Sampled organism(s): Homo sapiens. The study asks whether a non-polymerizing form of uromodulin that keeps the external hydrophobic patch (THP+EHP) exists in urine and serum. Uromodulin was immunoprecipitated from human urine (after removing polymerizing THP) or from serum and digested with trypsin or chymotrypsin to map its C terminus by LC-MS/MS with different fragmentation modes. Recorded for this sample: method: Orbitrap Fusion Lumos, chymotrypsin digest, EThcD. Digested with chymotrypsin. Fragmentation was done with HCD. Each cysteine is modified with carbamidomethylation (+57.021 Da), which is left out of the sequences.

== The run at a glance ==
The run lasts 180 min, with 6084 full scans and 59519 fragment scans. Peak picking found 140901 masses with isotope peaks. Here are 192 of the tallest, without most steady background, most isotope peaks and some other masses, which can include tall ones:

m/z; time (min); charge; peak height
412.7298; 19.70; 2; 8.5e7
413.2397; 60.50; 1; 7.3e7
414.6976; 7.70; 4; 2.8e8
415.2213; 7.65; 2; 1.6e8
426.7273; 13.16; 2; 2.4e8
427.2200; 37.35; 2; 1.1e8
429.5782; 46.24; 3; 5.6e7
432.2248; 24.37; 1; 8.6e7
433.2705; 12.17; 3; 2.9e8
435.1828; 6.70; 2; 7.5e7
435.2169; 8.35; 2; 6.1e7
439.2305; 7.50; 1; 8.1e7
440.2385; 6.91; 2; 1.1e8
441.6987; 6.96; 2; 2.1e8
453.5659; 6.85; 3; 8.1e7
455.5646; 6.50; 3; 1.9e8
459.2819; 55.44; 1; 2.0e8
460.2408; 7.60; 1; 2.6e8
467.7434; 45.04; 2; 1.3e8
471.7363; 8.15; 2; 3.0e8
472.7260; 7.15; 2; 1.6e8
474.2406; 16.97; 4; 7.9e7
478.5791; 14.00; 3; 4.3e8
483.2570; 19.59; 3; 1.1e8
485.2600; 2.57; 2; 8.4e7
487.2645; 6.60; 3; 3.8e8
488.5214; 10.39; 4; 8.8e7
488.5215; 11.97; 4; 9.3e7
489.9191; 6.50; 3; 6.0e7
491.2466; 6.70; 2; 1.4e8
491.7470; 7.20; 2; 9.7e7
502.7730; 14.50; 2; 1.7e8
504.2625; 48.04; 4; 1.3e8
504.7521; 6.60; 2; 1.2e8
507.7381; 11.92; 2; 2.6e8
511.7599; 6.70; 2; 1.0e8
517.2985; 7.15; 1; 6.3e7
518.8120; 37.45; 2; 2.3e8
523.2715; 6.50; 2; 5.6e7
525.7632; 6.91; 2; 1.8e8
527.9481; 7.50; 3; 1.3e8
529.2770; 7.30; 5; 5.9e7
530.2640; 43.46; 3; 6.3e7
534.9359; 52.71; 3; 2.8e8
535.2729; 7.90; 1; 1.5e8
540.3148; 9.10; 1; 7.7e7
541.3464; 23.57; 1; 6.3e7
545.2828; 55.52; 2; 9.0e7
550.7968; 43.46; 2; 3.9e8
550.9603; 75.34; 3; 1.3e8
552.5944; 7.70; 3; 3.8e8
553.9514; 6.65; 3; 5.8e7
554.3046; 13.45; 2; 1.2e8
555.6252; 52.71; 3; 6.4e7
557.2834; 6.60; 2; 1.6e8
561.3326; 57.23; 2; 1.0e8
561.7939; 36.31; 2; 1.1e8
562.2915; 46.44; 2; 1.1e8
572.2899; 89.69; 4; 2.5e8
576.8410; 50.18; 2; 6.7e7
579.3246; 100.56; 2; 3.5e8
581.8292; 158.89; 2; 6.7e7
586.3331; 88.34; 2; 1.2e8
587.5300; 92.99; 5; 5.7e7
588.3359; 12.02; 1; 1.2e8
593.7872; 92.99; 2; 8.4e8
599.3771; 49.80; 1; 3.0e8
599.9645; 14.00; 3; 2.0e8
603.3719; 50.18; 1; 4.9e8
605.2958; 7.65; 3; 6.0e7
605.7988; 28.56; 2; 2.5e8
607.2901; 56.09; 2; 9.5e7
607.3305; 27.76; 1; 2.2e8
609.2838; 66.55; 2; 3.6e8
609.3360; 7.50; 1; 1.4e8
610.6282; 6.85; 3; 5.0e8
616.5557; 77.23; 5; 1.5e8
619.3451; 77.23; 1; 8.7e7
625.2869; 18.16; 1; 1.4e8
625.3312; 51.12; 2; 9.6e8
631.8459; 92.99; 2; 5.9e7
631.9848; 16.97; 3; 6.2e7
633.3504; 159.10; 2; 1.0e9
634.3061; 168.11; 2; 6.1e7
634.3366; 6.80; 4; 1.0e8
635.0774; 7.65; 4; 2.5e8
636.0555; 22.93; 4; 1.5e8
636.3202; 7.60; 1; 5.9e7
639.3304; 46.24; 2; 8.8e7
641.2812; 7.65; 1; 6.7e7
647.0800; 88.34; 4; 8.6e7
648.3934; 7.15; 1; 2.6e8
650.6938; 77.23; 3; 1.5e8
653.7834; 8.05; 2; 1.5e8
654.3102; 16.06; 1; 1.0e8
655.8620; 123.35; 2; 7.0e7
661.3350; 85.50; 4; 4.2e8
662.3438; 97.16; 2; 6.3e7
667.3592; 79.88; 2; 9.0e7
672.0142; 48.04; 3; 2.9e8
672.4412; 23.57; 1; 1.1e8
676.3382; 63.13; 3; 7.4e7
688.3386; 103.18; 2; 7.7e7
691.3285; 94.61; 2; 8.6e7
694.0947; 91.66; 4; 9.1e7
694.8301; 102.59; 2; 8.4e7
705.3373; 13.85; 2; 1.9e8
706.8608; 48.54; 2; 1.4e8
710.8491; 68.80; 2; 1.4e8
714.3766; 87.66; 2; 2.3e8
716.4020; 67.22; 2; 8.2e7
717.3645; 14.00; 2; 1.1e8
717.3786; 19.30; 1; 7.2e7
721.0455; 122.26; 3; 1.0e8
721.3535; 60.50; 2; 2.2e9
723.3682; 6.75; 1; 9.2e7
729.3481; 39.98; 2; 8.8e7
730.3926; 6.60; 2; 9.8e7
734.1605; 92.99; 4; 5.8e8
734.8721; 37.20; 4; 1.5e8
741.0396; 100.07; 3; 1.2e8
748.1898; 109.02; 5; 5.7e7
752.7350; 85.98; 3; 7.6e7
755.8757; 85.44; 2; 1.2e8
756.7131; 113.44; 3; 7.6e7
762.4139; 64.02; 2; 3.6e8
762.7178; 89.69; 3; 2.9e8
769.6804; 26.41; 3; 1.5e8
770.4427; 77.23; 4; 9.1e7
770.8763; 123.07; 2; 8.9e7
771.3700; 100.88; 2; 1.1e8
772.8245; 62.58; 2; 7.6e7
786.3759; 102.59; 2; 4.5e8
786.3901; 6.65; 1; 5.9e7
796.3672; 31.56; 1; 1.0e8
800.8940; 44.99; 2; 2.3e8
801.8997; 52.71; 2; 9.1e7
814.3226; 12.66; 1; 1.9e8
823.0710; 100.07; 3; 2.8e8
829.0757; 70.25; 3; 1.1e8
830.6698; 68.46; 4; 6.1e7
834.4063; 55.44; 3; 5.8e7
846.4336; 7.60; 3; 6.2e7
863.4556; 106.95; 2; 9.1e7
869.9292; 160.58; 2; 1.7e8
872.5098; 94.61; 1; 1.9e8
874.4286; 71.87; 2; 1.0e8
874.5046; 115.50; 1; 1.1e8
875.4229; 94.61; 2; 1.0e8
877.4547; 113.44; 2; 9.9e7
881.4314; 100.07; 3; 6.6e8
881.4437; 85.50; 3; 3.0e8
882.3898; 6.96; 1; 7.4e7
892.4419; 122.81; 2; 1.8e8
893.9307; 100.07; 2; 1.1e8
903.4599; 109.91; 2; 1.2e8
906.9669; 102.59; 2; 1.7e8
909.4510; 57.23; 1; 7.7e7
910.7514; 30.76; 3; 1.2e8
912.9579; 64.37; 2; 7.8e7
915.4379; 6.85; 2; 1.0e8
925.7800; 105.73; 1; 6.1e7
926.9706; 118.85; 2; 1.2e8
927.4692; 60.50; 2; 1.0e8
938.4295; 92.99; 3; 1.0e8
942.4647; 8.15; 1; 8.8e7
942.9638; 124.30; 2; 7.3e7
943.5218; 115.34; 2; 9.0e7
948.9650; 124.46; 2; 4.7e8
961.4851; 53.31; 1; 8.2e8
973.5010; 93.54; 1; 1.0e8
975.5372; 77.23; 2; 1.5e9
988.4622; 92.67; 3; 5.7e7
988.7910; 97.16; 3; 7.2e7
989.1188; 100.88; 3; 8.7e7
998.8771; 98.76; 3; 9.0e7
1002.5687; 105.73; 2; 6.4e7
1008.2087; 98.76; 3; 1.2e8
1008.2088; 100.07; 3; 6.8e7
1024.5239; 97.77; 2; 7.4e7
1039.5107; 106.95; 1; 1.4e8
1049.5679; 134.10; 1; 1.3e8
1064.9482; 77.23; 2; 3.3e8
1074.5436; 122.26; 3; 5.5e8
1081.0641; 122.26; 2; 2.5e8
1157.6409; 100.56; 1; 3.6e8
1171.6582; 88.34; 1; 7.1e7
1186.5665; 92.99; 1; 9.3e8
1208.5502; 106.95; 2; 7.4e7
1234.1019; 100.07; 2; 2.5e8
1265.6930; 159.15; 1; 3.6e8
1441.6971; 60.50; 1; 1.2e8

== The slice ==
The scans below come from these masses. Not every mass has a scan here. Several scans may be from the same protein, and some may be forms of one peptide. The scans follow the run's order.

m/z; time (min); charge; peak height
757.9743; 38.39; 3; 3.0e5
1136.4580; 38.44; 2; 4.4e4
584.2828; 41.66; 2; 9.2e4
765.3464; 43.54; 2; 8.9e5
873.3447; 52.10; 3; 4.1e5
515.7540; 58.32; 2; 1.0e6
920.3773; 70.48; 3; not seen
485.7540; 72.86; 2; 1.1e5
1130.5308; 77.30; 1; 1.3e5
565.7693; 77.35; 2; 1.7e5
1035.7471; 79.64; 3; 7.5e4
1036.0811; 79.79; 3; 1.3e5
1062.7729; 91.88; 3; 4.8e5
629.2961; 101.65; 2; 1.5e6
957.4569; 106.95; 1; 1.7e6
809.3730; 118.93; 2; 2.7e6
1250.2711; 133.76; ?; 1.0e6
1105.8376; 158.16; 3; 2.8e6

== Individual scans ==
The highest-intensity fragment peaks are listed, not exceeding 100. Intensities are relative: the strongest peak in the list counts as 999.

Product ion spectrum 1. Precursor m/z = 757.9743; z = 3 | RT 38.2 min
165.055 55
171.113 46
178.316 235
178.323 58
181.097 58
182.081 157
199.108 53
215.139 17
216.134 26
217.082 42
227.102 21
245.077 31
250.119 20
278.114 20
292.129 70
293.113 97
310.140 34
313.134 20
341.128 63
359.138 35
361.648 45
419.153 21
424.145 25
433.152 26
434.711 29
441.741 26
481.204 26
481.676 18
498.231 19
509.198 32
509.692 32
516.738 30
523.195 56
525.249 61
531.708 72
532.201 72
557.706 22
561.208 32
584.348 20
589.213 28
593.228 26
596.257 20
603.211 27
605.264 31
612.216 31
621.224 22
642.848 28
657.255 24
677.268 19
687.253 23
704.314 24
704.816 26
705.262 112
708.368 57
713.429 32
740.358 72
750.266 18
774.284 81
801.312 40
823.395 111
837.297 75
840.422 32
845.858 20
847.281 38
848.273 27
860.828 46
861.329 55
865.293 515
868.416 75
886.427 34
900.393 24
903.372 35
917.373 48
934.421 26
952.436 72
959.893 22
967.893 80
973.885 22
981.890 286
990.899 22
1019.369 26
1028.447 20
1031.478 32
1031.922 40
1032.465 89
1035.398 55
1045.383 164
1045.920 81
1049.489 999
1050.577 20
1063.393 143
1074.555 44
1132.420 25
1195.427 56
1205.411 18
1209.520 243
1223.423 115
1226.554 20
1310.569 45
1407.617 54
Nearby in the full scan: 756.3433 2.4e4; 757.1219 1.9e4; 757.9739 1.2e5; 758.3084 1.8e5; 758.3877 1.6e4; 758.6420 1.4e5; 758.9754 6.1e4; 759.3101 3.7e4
Sequence: DECRGSCPTCPEDRLEQY
Est. probability: 0.99
Close rivals: -
Fragment annotation: PT-CO internal 171.11; PT-H2O internal 181.10; y1 182.08; PT internal 199.11; a2 217.08; PE internal 227.10; b2 245.08; y2-H2O 292.13; y2-NH3 293.11; y2 310.14; CPT-H2O internal 341.13; CPT internal 359.14; b7-H2O^2 424.15; b7^2 433.15; b8^2 481.68; PEDR internal 498.23; y8-NH3^2 516.74; b9-H2O^2 523.20; y8^2 525.25; b9^2 532.20; b4 561.21; y9-H2O^2 596.26; b10-H2O^2 603.21; y9^2 605.26; b10^2 612.22; a6 677.27; b6-H2O 687.25; y11^2 704.31; y11^2 iso1 704.82; b6 705.26; y5 708.37; PEDRLE internal 740.36; y6 823.40; a7 837.30; b7-H2O 847.28; b7-NH3 848.27; b14^2 860.83; b14^2 iso1 861.33; b7 865.29; b15^2 917.37; y7 952.44; b16^2 981.89; y8-H2O 1031.48; y8-NH3 1032.47; a9 1035.40; b9-H2O 1045.38; b17^2 1045.92; y8 1049.49; b9 1063.39; a10 1195.43; b10-H2O 1205.41; y9 1209.52; b10 1223.42; y10 1310.57; y11 1407.62

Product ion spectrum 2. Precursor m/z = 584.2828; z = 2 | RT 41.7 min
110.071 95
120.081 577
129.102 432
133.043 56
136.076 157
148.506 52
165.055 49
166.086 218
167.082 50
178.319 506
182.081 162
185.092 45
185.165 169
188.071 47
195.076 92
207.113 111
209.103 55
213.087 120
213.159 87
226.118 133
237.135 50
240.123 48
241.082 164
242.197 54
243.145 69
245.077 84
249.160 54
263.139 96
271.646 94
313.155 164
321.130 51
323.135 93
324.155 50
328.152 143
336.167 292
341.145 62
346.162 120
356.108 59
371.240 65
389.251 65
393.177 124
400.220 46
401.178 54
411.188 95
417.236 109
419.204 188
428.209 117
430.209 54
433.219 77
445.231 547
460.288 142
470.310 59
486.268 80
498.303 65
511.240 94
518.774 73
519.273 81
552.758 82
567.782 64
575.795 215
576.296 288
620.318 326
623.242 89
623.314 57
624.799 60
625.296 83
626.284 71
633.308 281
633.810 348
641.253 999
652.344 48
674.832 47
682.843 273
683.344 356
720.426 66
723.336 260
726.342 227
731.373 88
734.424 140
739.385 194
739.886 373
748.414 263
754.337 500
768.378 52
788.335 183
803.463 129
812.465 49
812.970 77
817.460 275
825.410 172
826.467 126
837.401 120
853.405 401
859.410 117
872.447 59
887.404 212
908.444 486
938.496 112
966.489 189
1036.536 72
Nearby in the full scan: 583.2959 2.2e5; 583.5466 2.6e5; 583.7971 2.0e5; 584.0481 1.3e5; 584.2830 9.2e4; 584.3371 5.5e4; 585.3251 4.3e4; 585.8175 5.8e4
Sequence: HAHVPPESFF
Est. probability: 0.99
Close rivals: -
Fragment annotation: Imm-H 110.07; Imm-F 120.08; y1 166.09; b2 209.10; b5^2 271.65; y2 313.16; b3-H2O 328.15; b3 346.16; a4 417.24; b8-H2O^2 419.20; b8^2 428.21; b4 445.23; y5 626.28; y6 723.34; b7 768.38; b8-H2O 837.40

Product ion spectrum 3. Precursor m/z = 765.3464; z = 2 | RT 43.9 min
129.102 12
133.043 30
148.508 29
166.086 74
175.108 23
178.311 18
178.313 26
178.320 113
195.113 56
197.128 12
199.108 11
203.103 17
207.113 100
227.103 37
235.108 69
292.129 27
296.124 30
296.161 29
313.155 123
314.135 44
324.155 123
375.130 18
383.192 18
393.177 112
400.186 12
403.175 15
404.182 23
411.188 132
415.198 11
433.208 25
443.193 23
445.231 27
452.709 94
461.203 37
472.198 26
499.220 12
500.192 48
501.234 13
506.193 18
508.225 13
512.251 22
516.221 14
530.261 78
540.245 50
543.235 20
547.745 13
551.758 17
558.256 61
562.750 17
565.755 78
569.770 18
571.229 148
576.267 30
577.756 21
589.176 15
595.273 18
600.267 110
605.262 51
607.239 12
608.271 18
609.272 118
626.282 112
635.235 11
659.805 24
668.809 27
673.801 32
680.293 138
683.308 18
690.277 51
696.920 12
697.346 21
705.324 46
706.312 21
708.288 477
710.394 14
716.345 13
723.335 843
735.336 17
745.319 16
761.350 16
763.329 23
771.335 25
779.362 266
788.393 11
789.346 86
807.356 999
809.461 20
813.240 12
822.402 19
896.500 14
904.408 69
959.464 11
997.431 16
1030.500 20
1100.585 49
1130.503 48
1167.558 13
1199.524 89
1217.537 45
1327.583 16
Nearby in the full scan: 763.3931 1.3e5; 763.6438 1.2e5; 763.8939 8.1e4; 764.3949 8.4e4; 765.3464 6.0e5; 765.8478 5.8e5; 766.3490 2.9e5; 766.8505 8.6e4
Against scan 2, this peptide measures about 362.13 Da heavier. Shared peaks include that scan's y1, y2, y5 and y6. Moved by the same mass, divided by the ion's charge: scan 2's b2 to 571.23 (b5 here), b3 to 708.29 (b6 here), b4 to 807.36 (b7 here), b5^2 to 452.71 (b8^2 here), b7 to 1130.50 (b10 here).
Sequence: TTCHAHVPPESFF
Est. probability: 0.99
Close rivals: -
Fragment annotation: Imm-C(cam) 133.04; y1 166.09; a2 175.11; PP internal 195.11; VP internal 197.13; PE-CO internal 199.11; b2 203.10; SF-CO internal 207.11; PE internal 227.10; SF internal 235.11; PES-H2O internal 296.12; y2 313.16; PES internal 314.14; PPE internal 324.16; y3 400.19; b7^2 404.18; PPES internal 411.19; HAHV internal 445.23; b8^2 452.71; PESF internal 461.20; a4 472.20; b4 500.19; b9^2 501.23; CHAH internal 506.19; a5 543.24; PPESF internal 558.26; b10^2 565.76; b5 571.23; b11-H2O^2 600.27; y5-H2O 608.27; b11^2 609.27; y5 626.28; b12-H2O^2 673.80; a6 680.29; b6-H2O 690.28; y6-H2O 705.32; b6 708.29; y6 723.34; a7 779.36; b7-H2O 789.35; b7 807.36; y7 822.40; b8 904.41; y8 959.46; y9 1030.50; b10 1130.50; y10 1167.56; b11-H2O 1199.52; b11 1217.54; y11 1327.58

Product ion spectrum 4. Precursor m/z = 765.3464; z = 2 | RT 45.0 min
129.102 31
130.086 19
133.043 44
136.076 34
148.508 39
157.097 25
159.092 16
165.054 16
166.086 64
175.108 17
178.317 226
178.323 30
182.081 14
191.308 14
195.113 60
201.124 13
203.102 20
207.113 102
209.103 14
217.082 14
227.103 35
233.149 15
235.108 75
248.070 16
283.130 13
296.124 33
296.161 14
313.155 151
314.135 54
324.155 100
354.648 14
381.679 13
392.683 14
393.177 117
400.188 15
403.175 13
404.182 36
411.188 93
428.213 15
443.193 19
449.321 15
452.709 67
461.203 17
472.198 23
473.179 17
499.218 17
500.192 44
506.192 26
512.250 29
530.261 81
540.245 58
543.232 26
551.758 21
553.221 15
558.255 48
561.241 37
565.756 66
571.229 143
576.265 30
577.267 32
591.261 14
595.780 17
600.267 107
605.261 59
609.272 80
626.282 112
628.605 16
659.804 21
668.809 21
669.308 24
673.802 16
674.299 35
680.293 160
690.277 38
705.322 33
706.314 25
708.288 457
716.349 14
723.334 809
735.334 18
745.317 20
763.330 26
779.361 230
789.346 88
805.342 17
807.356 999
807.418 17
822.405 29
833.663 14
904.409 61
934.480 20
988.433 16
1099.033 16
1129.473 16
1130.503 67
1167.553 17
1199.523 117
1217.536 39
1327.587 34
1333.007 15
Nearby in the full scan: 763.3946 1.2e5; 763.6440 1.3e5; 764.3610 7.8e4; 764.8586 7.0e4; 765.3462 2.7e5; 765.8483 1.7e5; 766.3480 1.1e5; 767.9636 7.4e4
Same precursor as scan 3. Recurring here: that scan's y1, y2, y3, y5, y6, y7, y10 and y11.
Sequence: TTCHAHVPPESFF
Est. probability: 0.99
Close rivals: -
Fragment annotation: Imm-C(cam) 133.04; y1 166.09; a2 175.11; PP internal 195.11; b2 203.10; SF-CO internal 207.11; HA internal 209.10; ES internal 217.08; PE internal 227.10; SF internal 235.11; PES-H2O internal 296.12; y2 313.16; PES internal 314.14; PPE internal 324.16; b6^2 354.65; y3 400.19; b7^2 404.18; PPES internal 411.19; b8^2 452.71; PESF internal 461.20; a4 472.20; b4 500.19; CHAH internal 506.19; a5 543.23; b5-H2O 553.22; PPESF internal 558.26; b10^2 565.76; b5 571.23; b11-H2O^2 600.27; b11^2 609.27; y5 626.28; b12-H2O^2 673.80; a6 680.29; b6-H2O 690.28; y6-H2O 705.32; b6 708.29; y6 723.33; a7 779.36; b7-H2O 789.35; b7 807.36; y7 822.41; b8 904.41; b10 1130.50; y10 1167.55; b11-H2O 1199.52; b11 1217.54; y11 1327.59

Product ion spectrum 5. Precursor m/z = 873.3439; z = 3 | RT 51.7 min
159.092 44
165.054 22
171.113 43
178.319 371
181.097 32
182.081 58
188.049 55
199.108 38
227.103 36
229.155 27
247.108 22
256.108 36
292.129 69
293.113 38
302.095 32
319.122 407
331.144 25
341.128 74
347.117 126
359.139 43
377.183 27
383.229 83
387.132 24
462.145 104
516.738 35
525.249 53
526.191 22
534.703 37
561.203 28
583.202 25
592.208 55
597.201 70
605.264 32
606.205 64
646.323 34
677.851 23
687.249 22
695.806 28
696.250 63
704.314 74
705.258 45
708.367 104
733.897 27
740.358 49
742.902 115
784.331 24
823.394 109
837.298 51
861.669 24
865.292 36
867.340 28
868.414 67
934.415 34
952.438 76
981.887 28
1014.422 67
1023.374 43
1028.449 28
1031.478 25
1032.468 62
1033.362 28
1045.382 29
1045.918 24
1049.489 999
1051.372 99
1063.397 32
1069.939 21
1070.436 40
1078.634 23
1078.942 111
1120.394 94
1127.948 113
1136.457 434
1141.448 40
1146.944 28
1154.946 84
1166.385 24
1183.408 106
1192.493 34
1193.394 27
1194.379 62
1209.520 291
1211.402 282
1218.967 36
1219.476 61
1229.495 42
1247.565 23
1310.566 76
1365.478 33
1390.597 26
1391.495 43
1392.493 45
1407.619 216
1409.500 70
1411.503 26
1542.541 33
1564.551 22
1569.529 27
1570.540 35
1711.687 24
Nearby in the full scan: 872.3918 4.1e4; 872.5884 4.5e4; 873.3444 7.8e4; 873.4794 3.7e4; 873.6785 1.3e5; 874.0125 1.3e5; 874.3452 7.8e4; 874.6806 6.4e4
Compared with scan 1, this peptide measures about 346.11 Da heavier. The peaks in common include that scan's y7, y8, y8^2, y9, y9^2, y10, y11 and y11^2. Shifted by that mass, divided by the ion's charge: that scan's b6 to 1051.37 (b8 here), b7 to 1211.40 (b9 here), b7^2 to 606.21 (b9^2 here), b9 to 1409.50 (b11 here), b9^2 to 705.26 (b11^2 here).
Sequence: CWDECRGSCPTCPEDRLEQY
Est. probability: 0.99
Close rivals: -
Fragment annotation: Imm-W 159.09; PT-CO internal 171.11; PT-H2O internal 181.10; y1 182.08; PT internal 199.11; PE internal 227.10; y2-H2O 292.13; y2-NH3 293.11; a2 319.12; CPT-H2O internal 341.13; b2 347.12; CPT internal 359.14; CPE internal 387.13; b3 462.15; y8-NH3^2 516.74; y8^2 525.25; b8^2 526.19; b9-H2O^2 597.20; y9^2 605.26; b9^2 606.21; y11-NH3^2 695.81; b11-H2O^2 696.25; y11^2 704.31; b11^2 705.26; y5 708.37; PEDRLE internal 740.36; y12^2 784.33; y6 823.39; p-H2O^3 867.34; y15^2 934.42; y7 952.44; y16^2 1014.42; a8 1023.37; y8-H2O 1031.48; y8-NH3 1032.47; b8-H2O 1033.36; y8 1049.49; b8 1051.37; y17-H2O^2 1069.94; y17-NH3^2 1070.44; y17^2 1078.94; y18-NH3^2 1127.95; y18^2 1136.46; b18^2 1154.95; a9 1183.41; y9-NH3 1192.49; b9-H2O 1193.39; b9-NH3 1194.38; y9 1209.52; b9 1211.40; b19^2 1218.97; b19^2 iso1 1219.48; y19^2 1229.50; y10 1310.57; y11-NH3 1390.60; b11-H2O 1391.50; b11-H2O iso1 1392.49; y11 1407.62; b11 1409.50; b12 1569.53; b12 iso1 1570.54

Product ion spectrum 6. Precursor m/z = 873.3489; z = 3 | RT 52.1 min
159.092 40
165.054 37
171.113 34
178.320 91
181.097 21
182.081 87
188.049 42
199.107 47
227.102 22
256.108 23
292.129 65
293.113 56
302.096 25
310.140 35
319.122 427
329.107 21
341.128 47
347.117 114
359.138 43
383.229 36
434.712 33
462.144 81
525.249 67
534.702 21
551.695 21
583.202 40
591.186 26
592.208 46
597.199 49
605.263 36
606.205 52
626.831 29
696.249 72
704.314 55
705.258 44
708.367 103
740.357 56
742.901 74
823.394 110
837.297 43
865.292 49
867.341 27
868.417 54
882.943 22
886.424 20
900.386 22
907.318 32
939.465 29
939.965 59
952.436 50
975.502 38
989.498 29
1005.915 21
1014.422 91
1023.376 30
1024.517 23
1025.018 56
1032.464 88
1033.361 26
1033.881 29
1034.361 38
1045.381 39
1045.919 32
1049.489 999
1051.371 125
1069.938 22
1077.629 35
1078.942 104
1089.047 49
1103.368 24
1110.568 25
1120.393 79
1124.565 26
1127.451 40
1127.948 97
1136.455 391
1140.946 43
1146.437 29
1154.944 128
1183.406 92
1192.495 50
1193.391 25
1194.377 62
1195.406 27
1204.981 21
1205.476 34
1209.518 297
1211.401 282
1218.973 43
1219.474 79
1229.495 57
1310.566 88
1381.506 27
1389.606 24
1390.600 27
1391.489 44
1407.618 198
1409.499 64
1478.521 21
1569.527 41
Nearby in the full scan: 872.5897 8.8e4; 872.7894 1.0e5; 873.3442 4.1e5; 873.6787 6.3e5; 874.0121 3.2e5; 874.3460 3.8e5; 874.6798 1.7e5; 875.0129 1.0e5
The same precursor as scan 5 and at about the same time. Shared peaks include that scan's y9^2, y10, y11, y11^2, y16^2, y17^2, y18^2 and y19^2.
Sequence: CWDECRGSCPTCPEDRLEQY
Est. probability: 0.99
Close rivals: -
Fragment annotation: Imm-W 159.09; PT-CO internal 171.11; PT-H2O internal 181.10; y1 182.08; PT internal 199.11; PE internal 227.10; y2-H2O 292.13; y2-NH3 293.11; y2 310.14; a2 319.12; b2-H2O 329.11; CPT-H2O internal 341.13; b2 347.12; CPT internal 359.14; b3 462.14; y8^2 525.25; b4 591.19; b9-H2O^2 597.20; y9^2 605.26; b9^2 606.21; b11-H2O^2 696.25; y11^2 704.31; b11^2 705.26; y5 708.37; PEDRLE internal 740.36; y6 823.39; p-H2O^3 867.34; b6 907.32; y7 952.44; y16-NH3^2 1005.92; y16^2 1014.42; a8 1023.38; y8-NH3 1032.46; b8-H2O 1033.36; b16^2 1033.88; y8 1049.49; b8 1051.37; y17-H2O^2 1069.94; y17^2 1078.94; y18-H2O^2 1127.45; y18-NH3^2 1127.95; y18^2 1136.46; b18-NH3^2 1146.44; b18^2 1154.94; a9 1183.41; y9-NH3 1192.50; b9-H2O 1193.39; b9-NH3 1194.38; y9 1209.52; b9 1211.40; b19^2 1218.97; b19^2 iso1 1219.47; y19^2 1229.50; y10 1310.57; a11 1381.51; y11-H2O 1389.61; y11-NH3 1390.60; b11-H2O 1391.49; y11 1407.62; b11 1409.50; b12 1569.53

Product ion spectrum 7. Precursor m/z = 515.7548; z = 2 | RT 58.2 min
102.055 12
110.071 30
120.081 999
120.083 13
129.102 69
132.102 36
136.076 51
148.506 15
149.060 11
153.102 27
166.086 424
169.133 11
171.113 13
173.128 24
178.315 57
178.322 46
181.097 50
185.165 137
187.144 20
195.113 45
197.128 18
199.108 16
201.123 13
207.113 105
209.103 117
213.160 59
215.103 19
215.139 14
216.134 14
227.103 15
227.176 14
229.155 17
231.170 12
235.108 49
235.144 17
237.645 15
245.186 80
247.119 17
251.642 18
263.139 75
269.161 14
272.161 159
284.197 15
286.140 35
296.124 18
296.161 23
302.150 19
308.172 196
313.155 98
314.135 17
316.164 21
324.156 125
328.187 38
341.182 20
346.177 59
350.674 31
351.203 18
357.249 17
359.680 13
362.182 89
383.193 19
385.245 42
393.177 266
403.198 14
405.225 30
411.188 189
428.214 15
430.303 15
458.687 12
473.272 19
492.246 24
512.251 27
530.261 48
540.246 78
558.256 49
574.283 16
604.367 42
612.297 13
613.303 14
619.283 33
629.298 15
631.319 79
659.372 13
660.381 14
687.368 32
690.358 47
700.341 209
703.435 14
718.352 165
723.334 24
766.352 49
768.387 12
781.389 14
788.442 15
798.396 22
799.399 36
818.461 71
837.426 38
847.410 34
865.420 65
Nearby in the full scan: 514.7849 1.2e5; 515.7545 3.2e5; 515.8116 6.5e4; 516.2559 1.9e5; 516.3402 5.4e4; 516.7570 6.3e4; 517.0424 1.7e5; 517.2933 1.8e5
Relative to scan 2, this peptide measures about 137.06 Da lighter. Recurring here: scan 2's y1, y2 and y6. Moved by the same mass, divided by the ion's charge: that scan's b3 to 209.10 (b2 here), b4 to 308.17 (b3 here), b7 to 631.32 (b6 here), b8^2 to 359.68 (b7^2 here).
Sequence: AHVPPESFF
Est. probability: 0.99
Close rivals: -
Fragment annotation: Imm-E 102.06; Imm-H 110.07; Imm-F 120.08; y1 166.09; VP-CO internal 169.13; PP internal 195.11; VP internal 197.13; PE-CO internal 199.11; SF-CO internal 207.11; b2 209.10; PE internal 227.10; SF internal 235.11; b5^2 251.64; PES-H2O internal 296.12; b3 308.17; y2 313.16; PES internal 314.14; b6^2 316.16; PPE internal 324.16; b7-H2O^2 350.67; b7^2 359.68; b4 405.23; PPES internal 411.19; PPESF internal 558.26; b6 631.32; a7 690.36; b7-H2O 700.34; b7 718.35; y6 723.33; a8 837.43; b8-H2O 847.41; b8 865.42

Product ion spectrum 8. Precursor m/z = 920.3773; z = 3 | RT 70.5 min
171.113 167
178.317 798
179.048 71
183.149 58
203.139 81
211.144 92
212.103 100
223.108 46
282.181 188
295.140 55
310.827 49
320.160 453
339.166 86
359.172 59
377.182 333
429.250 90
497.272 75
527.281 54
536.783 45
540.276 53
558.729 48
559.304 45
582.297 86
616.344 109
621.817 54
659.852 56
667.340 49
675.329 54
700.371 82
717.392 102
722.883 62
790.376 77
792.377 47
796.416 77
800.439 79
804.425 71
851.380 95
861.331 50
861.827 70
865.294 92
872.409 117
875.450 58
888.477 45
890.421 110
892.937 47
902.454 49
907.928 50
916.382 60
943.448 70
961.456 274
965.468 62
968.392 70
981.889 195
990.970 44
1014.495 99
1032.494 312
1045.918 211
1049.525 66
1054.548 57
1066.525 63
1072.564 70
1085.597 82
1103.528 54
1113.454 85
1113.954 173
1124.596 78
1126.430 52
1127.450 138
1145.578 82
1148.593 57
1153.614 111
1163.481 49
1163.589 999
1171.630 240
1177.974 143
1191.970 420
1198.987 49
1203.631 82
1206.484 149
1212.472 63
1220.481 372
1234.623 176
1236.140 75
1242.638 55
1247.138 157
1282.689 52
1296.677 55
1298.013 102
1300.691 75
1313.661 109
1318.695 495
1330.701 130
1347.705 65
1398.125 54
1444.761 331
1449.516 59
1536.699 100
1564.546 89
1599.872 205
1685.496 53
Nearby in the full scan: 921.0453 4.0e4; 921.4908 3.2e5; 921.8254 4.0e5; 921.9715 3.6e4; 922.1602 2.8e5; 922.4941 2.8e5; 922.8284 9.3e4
Relative to scan 1, the neutral mass is about 487.21 Da heavier. Recurring here: scan 1's b7, b16^2 and b17^2. Moved by the same mass: that scan's y8 to 1536.70 (y13 here).
Sequence: DECRGSCPTCPEDRLEQYEGPGF
Est. probability: 0.90
Close rivals: -
Fragment annotation: GPG internal 212.10; y2 223.11; y3 320.16; y4-H2O 359.17; y4 377.18; b7 865.29; b16^2 981.89; b17^2 1045.92; b18^2 1127.45; b19^2 1191.97; b20^2 1220.48; b12 1449.52; y13 1536.70; b13 1564.55

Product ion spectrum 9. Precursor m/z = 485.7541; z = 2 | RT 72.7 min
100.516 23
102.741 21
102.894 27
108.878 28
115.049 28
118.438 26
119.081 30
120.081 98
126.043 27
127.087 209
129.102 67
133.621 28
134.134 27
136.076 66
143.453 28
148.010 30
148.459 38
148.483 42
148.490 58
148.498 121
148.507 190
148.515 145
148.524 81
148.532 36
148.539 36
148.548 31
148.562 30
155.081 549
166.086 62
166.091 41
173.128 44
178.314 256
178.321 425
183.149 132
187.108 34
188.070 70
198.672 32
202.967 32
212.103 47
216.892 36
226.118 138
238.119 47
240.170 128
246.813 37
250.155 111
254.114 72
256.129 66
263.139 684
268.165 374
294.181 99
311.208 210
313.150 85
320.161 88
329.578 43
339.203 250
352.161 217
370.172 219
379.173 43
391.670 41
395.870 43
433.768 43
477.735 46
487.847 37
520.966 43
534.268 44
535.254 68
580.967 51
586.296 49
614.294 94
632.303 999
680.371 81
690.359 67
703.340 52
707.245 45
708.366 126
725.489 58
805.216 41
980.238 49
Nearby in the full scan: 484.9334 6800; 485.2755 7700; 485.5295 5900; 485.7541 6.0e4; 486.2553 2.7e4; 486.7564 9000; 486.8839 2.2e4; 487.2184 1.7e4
Sequence: GPLAPGTGGPF
Est. probability: 0.99
Close rivals: -
Fragment annotation: GG internal 115.05; Imm-F 120.08; a2 127.09; b2 155.08; y1 166.09; GGP internal 212.10; APG internal 226.12; PGT-H2O internal 238.12; a3 240.17; b3-H2O 250.16; PGT internal 256.13; y2 263.14; b3 268.17; a4 311.21; PGTG internal 313.15; y3 320.16; b4 339.20; PGTGG internal 370.17; y6 535.25; y7-H2O 614.29; y7 632.30; a9 680.37; b9-H2O 690.36; y8 703.34; b9 708.37

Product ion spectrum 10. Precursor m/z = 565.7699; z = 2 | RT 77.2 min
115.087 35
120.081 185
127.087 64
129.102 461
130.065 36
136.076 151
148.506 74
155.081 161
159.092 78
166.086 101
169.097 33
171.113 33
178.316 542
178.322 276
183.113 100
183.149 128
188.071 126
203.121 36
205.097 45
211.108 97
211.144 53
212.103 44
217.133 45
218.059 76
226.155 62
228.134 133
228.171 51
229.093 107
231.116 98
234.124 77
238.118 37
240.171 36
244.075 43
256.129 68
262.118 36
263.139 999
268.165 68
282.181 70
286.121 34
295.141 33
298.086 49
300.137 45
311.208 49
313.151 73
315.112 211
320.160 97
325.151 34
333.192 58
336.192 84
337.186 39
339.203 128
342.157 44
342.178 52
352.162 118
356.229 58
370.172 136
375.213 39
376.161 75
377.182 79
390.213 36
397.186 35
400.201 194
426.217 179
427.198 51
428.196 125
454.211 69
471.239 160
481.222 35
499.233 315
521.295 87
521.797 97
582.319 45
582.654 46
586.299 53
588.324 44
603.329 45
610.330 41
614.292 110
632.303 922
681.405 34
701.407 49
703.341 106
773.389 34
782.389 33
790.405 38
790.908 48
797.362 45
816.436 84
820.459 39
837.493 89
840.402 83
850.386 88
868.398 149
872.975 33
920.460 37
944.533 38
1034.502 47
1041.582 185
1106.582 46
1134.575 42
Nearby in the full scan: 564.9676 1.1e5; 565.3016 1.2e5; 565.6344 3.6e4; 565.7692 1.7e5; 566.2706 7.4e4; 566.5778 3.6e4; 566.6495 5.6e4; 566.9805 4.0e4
Compared with scan 9, the neutral mass is about 160.03 Da heavier. Shared peaks include that scan's y1, y2, y3, y7 and y8. Shifted by that mass: scan 9's b2 to 315.11 (b3 here), b3 to 428.20 (b4 here), b4 to 499.23 (b5 here), b9 to 868.40 (b10 here).
Sequence: CGPLAPGTGGPF
Est. probability: 0.99
Close rivals: -
Fragment annotation: Imm-F 120.08; y1 166.09; GGP internal 212.10; b2 218.06; PGT-H2O internal 238.12; PGT internal 256.13; y2 263.14; GPL internal 268.17; PLA internal 282.18; PGTG internal 313.15; b3 315.11; y3 320.16; GPLA internal 339.20; PGTGG internal 370.17; y4 377.18; a4 400.20; b4 428.20; a5 471.24; b5-H2O 481.22; b5 499.23; y7-H2O 614.29; y7 632.30; y8 703.34; a10 840.40; b10-H2O 850.39; b10 868.40

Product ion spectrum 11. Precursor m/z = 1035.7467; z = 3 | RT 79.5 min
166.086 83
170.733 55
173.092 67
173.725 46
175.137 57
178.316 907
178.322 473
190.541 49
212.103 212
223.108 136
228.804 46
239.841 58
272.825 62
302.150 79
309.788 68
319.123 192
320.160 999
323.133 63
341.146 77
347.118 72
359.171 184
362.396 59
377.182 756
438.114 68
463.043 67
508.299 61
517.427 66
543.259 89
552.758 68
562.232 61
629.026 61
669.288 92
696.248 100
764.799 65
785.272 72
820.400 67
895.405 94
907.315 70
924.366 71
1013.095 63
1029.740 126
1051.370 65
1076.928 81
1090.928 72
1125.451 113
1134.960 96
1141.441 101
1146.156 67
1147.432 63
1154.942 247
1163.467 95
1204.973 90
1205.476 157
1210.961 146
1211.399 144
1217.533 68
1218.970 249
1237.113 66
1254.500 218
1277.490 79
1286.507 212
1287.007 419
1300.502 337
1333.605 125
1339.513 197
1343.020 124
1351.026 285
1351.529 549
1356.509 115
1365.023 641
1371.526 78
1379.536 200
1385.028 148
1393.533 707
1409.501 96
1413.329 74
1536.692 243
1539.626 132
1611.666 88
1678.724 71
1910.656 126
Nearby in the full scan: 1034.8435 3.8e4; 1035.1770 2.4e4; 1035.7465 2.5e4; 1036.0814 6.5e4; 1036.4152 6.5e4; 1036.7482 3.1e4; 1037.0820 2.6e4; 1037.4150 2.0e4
Compared with scan 8, this peptide measures about 346.11 Da heavier. Shared peaks include that scan's y2, y3, y4 and y13. Shifted by that mass, divided by the ion's charge: that scan's b7 to 1211.40 (b9 here), b13 to 1910.66 (b15 here), b16^2 to 1154.94 (b18^2 here), b17^2 to 1218.97 (b19^2 here), b18^2 to 1300.50 (b20^2 here).
Sequence: CWDECRGSCPTCPEDRLEQYEGPGF
Est. probability: 0.99
Close rivals: -
Fragment annotation: y1 166.09; GPG internal 212.10; y2 223.11; y3-H2O 302.15; a2 319.12; y3 320.16; EGPG internal 341.15; b2 347.12; y4-H2O 359.17; y4 377.18; y6 669.29; b11-H2O^2 696.25; b12^2 785.27; b6 907.32; p-H2O^3 1029.74; b8 1051.37; b18^2 1154.94; b9 1211.40; b19^2 1218.97; b20^2 1300.50; b21-NH3^2 1356.51; b21^2 1365.02; b22-NH3^2 1385.03; b22^2 1393.53; b11 1409.50; y13 1536.69; y14-H2O 1678.72; b15 1910.66

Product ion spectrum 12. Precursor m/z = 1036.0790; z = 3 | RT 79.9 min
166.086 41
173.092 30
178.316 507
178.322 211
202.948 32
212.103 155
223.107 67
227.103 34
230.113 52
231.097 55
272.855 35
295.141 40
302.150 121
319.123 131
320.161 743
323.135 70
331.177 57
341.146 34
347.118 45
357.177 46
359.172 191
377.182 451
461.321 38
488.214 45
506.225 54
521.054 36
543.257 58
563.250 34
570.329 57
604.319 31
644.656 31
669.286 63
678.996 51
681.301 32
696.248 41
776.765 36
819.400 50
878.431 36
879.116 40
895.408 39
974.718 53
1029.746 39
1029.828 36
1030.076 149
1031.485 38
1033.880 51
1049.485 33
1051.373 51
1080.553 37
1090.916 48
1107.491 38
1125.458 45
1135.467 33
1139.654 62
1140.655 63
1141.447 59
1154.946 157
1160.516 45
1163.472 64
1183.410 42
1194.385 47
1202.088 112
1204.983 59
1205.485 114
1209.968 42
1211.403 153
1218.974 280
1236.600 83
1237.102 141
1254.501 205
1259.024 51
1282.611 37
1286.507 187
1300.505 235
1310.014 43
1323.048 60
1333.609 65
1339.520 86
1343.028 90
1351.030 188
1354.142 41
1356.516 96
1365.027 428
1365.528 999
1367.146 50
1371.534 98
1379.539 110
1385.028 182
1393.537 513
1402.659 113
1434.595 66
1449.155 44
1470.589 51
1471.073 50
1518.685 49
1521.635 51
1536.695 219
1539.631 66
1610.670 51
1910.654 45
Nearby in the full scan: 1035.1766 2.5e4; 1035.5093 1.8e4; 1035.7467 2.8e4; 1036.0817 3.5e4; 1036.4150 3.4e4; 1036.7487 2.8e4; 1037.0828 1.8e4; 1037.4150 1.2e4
Sequence: CWDECRGSCPTCPEDRLEQYEGPGF via the M+1 peak
Est. probability: 0.99
Close rivals: -
Fragment annotation: y1 166.09; GPG internal 212.10; y2 223.11; PE internal 227.10; y3-H2O 302.15; a2 319.12; y3 320.16; EGPG internal 341.15; b2 347.12; y4-H2O 359.17; y4 377.18; y5-H2O 488.21; y5 506.23; y6 669.29; b11-H2O^2 696.25; b12-NH3^2 776.77; p-H2O^3 1029.75; p-NH3^3 1030.08; b16^2 1033.88; b8 1051.37; b18^2 1154.95; a9 1183.41; b9-NH3 1194.39; b19-H2O^2 1209.97; b9 1211.40; b19^2 1218.97; b20^2 1300.51; b21-NH3^2 1356.52; b21^2 1365.03; b21^2 iso1 1365.53; b22-NH3^2 1385.03; b22^2 1393.54; y13-H2O 1518.69; y13 1536.70; b15 1910.65

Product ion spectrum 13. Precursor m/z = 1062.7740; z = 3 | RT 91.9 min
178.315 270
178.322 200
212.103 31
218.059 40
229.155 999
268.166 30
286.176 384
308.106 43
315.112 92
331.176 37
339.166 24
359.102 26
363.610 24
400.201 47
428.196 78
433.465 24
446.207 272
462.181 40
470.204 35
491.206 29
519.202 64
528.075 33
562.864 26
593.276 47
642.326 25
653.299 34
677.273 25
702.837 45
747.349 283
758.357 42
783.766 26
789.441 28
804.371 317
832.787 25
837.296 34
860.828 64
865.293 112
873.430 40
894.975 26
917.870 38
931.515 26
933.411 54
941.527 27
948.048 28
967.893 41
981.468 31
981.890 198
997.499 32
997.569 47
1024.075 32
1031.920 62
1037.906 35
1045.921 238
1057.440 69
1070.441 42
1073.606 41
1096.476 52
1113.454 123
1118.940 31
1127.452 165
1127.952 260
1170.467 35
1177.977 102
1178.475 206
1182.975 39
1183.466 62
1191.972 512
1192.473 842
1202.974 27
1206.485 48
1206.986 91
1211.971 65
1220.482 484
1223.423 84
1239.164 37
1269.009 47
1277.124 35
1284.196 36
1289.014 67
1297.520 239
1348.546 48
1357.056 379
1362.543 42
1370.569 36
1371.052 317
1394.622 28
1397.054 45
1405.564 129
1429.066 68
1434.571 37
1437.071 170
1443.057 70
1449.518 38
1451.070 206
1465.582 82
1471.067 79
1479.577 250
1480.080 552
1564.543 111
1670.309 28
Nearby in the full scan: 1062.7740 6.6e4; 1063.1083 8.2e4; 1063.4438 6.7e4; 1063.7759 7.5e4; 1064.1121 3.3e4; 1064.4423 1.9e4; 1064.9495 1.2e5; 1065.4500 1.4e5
Against scan 8, the neutral mass is about 427.19 Da heavier. The peaks in common include that scan's b7, b12, b13, b16^2, b17^2, b18^2, b19^2 and b20^2. Shifted by that mass: that scan's y3 to 747.35 (y7 here), y4 to 804.37 (y8 here).
Sequence: DECRGSCPTCPEDRLEQYEGPGFCGPL
Est. probability: 0.99
Close rivals: -
Fragment annotation: GPG internal 212.10; CG internal 218.06; y2 229.16; y3-H2O 268.17; y3 286.18; FC internal 308.11; CGP internal 315.11; y4-H2O 428.20; y4 446.21; PGFC internal 462.18; PGFCG internal 519.20; y5 593.28; y7 747.35; y8 804.37; a7 837.30; b14^2 860.83; b7 865.29; y9 933.41; b16^2 981.89; b17^2 1045.92; y10 1096.48; b18-NH3^2 1118.94; b18^2 1127.45; b18^2 iso1 1127.95; b19-H2O^2 1182.98; b19-NH3^2 1183.47; b19^2 1191.97; b19^2 iso1 1192.47; b20-NH3^2 1211.97; b20^2 1220.48; b10 1223.42; b21^2 1269.01; b22-NH3^2 1289.01; b22^2 1297.52; b23-NH3^2 1362.54; b23^2 1371.05; b12 1449.52; b24^2 1451.07; b25-NH3^2 1471.07; b25^2 1479.58; b25^2 iso1 1480.08; b13 1564.54

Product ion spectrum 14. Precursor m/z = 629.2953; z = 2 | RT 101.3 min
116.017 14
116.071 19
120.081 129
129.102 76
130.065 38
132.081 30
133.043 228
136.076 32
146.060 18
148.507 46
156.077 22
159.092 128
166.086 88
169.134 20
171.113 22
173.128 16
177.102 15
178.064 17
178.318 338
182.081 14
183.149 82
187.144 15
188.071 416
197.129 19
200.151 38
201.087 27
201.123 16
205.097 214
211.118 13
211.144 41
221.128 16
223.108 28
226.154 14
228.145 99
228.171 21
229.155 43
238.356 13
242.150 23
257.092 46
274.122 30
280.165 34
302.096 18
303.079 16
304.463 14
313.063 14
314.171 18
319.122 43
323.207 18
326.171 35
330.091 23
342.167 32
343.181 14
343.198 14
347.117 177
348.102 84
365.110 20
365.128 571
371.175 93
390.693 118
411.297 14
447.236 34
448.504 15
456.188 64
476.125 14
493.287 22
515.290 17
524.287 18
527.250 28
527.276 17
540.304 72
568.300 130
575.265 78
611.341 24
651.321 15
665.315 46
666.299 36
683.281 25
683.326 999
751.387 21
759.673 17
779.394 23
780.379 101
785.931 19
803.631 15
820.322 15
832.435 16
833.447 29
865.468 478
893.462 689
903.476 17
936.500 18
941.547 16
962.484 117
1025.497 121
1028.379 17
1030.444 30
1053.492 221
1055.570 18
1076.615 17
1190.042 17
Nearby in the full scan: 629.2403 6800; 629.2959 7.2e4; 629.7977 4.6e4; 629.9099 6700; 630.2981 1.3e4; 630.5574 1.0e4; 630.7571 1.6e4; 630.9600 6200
Sequence: RAPGWDPLCW
Est. probability: 0.99
Close rivals: -
Fragment annotation: Imm-C(cam) 133.04; Imm-W 159.09; PL-CO internal 183.15; a2 200.15; y1 205.10; b2-NH3 211.12; PL internal 211.14; b2 228.15; LC internal 274.12; DPL internal 326.17; b6^2 342.17; y2-H2O 347.12; y2 365.13; PLC internal 371.18; b7^2 390.69; b8^2 447.24; PGWD internal 456.19; b9^2 527.25; a5 540.30; b5 568.30; y4 575.27; b6-H2O 665.32; b6-NH3 666.30; b6 683.33; b7 780.38; a8 865.47; b8 893.46; a9 1025.50; y8 1030.44; b9 1053.49

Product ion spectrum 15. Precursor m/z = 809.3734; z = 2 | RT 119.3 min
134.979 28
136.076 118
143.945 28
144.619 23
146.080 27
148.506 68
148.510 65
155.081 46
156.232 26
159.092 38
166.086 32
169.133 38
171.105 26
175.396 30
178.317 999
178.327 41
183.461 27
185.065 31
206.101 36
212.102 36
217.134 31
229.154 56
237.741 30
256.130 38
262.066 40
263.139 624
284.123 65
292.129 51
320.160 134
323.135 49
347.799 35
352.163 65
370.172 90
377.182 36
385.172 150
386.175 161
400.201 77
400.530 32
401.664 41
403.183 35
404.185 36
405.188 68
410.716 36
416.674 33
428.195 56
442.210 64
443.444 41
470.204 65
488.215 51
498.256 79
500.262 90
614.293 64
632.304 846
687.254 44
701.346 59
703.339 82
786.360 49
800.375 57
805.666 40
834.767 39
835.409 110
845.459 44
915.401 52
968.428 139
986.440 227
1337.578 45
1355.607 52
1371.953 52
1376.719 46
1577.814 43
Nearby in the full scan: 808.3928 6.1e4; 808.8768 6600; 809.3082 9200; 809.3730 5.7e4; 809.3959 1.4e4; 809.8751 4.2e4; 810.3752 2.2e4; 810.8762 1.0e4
Compared with scan 10, this peptide measures about 487.21 Da heavier. Shared peaks include scan 10's y1, y2, y3, y4, y7 and y8. Moved by the same mass: scan 10's b4 to 915.40 (b9 here), b5 to 986.44 (b10 here), b10 to 1355.61 (b15 here).
Sequence: EGPGFCGPLAPGTGGPF
Est. probability: 0.99
Close rivals: -
Fragment annotation: GP internal 155.08; y1 166.09; GPG internal 212.10; a3 256.13; y2 263.14; b3 284.12; y3 320.16; b4-H2O 323.14; PGTGG internal 370.17; y4 377.18; CGPL internal 428.20; b5-H2O 470.20; b5 488.22; y7-H2O 614.29; y7 632.30; b7-H2O 687.25; y8 703.34; b9 915.40; b10-H2O 968.43; b10 986.44; b15 1355.61

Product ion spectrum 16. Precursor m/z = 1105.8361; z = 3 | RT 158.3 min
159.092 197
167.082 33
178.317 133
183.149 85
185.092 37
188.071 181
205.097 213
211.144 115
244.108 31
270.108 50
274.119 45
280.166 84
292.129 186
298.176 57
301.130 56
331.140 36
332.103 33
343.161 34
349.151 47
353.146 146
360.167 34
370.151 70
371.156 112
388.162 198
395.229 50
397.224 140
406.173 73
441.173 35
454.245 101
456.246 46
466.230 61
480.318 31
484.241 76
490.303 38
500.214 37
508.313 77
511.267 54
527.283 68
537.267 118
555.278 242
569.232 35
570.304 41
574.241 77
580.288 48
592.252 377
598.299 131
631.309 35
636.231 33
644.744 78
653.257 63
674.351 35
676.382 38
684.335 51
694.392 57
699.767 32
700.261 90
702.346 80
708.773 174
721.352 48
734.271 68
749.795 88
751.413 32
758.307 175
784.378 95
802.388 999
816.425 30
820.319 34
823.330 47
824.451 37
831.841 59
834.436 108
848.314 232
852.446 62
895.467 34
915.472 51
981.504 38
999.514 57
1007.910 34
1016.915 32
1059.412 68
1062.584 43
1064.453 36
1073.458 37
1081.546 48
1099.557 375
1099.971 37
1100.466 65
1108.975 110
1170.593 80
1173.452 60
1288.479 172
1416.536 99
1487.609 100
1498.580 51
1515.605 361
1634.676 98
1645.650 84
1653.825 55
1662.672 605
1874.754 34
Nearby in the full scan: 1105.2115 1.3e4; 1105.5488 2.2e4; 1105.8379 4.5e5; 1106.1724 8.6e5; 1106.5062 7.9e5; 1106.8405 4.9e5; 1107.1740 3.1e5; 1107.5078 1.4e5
Sequence: CGNMDRNPNNDQVFPN(deam)GTLAPSIPIWGGSW
Est. probability: 0.95
Close rivals: -
Fragment annotation: Imm-W 159.09; PS-H2O internal 167.08; IP-CO internal 183.15; PS internal 185.09; y1 205.10; IP internal 211.14; WG internal 244.11; PN(deam)G internal 270.11; y2-H2O 274.12; PSI-H2O internal 280.17; y2 292.13; PSI internal 298.18; WGG internal 301.13; y3-H2O 331.14; b3 332.10; DQV internal 343.16; y3 349.15; PN(deam)GT internal 371.16; y4-H2O 388.16; PSIP internal 395.23; PIW internal 397.22; y4 406.17; PNND internal 441.17; PIWG internal 454.25; PN(deam)GTL internal 484.24; PSIPI internal 508.31; PIWGG internal 511.27; PN(deam)GTLA internal 555.28; PNNDQ internal 569.23; y5-H2O 574.24; y5 592.25; PIWGGS internal 598.30; b11-NH3^2 636.23; b11^2 644.74; PSIPIW internal 694.39; b12-H2O^2 699.77; b12-NH3^2 700.26; b12^2 708.77; b6 734.27; b13-NH3^2 749.80; b13^2 758.31; y7-H2O 784.38; y7 802.39; a7 820.32; b14-NH3^2 823.33; b14^2 831.84; b7 848.31; y8 915.47; b18-H2O^2 1007.91; b18^2 1016.92; b9 1059.41; b19-H2O^2 1064.45; b19^2 1073.46; y10-H2O 1081.55; y10 1099.56; b20-H2O^2 1099.97; b20-NH3^2 1100.47; b20^2 1108.98; y11 1170.59; b10 1173.45; b11 1288.48; b12 1416.54; a13 1487.61; b13-NH3 1498.58; b13 1515.61; a14 1634.68; b14-NH3 1645.65; y16 1653.83; b14 1662.67; b16 1874.75

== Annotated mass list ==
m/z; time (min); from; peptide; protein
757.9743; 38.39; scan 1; DECRGSCPTCPEDRLEQY; FCGBP
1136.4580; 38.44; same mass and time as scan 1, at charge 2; DECRGSCPTCPEDRLEQY; FCGBP
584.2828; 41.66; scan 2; HAHVPPESFF; FCGBP
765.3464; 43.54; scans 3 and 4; TTCHAHVPPESFF; FCGBP
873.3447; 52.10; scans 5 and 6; CWDECRGSCPTCPEDRLEQY; FCGBP
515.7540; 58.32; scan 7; AHVPPESFF; FCGBP
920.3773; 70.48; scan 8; DECRGSCPTCPEDRLEQYEGPGF; FCGBP
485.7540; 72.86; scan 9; GPLAPGTGGPF; FCGBP
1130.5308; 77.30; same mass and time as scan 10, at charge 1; CGPLAPGTGGPF; FCGBP
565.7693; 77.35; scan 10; CGPLAPGTGGPF; FCGBP
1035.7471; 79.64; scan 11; CWDECRGSCPTCPEDRLEQYEGPGF; FCGBP
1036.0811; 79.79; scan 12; CWDECRGSCPTCPEDRLEQYEGPGF via the M+1 peak; FCGBP
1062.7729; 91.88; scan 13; DECRGSCPTCPEDRLEQYEGPGFCGPL; FCGBP
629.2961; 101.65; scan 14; RAPGWDPLCW; FCGBP
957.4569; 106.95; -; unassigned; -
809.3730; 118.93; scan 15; EGPGFCGPLAPGTGGPF; FCGBP
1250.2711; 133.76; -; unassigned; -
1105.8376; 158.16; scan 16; CGNMDRNPNNDQVFPN(deam)GTLAPSIPIWGGSW; FCGBP

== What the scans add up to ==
- Scans 1, 2, 3, 4, 5, 6, 7, 8, 9, 10, 11, 12, 13, 14, 15 and 16: 13 peptides of IgGFc-binding protein (FCGBP, Q9Y6R7). These scans cover residues 1815-1902 of its 5405 residues.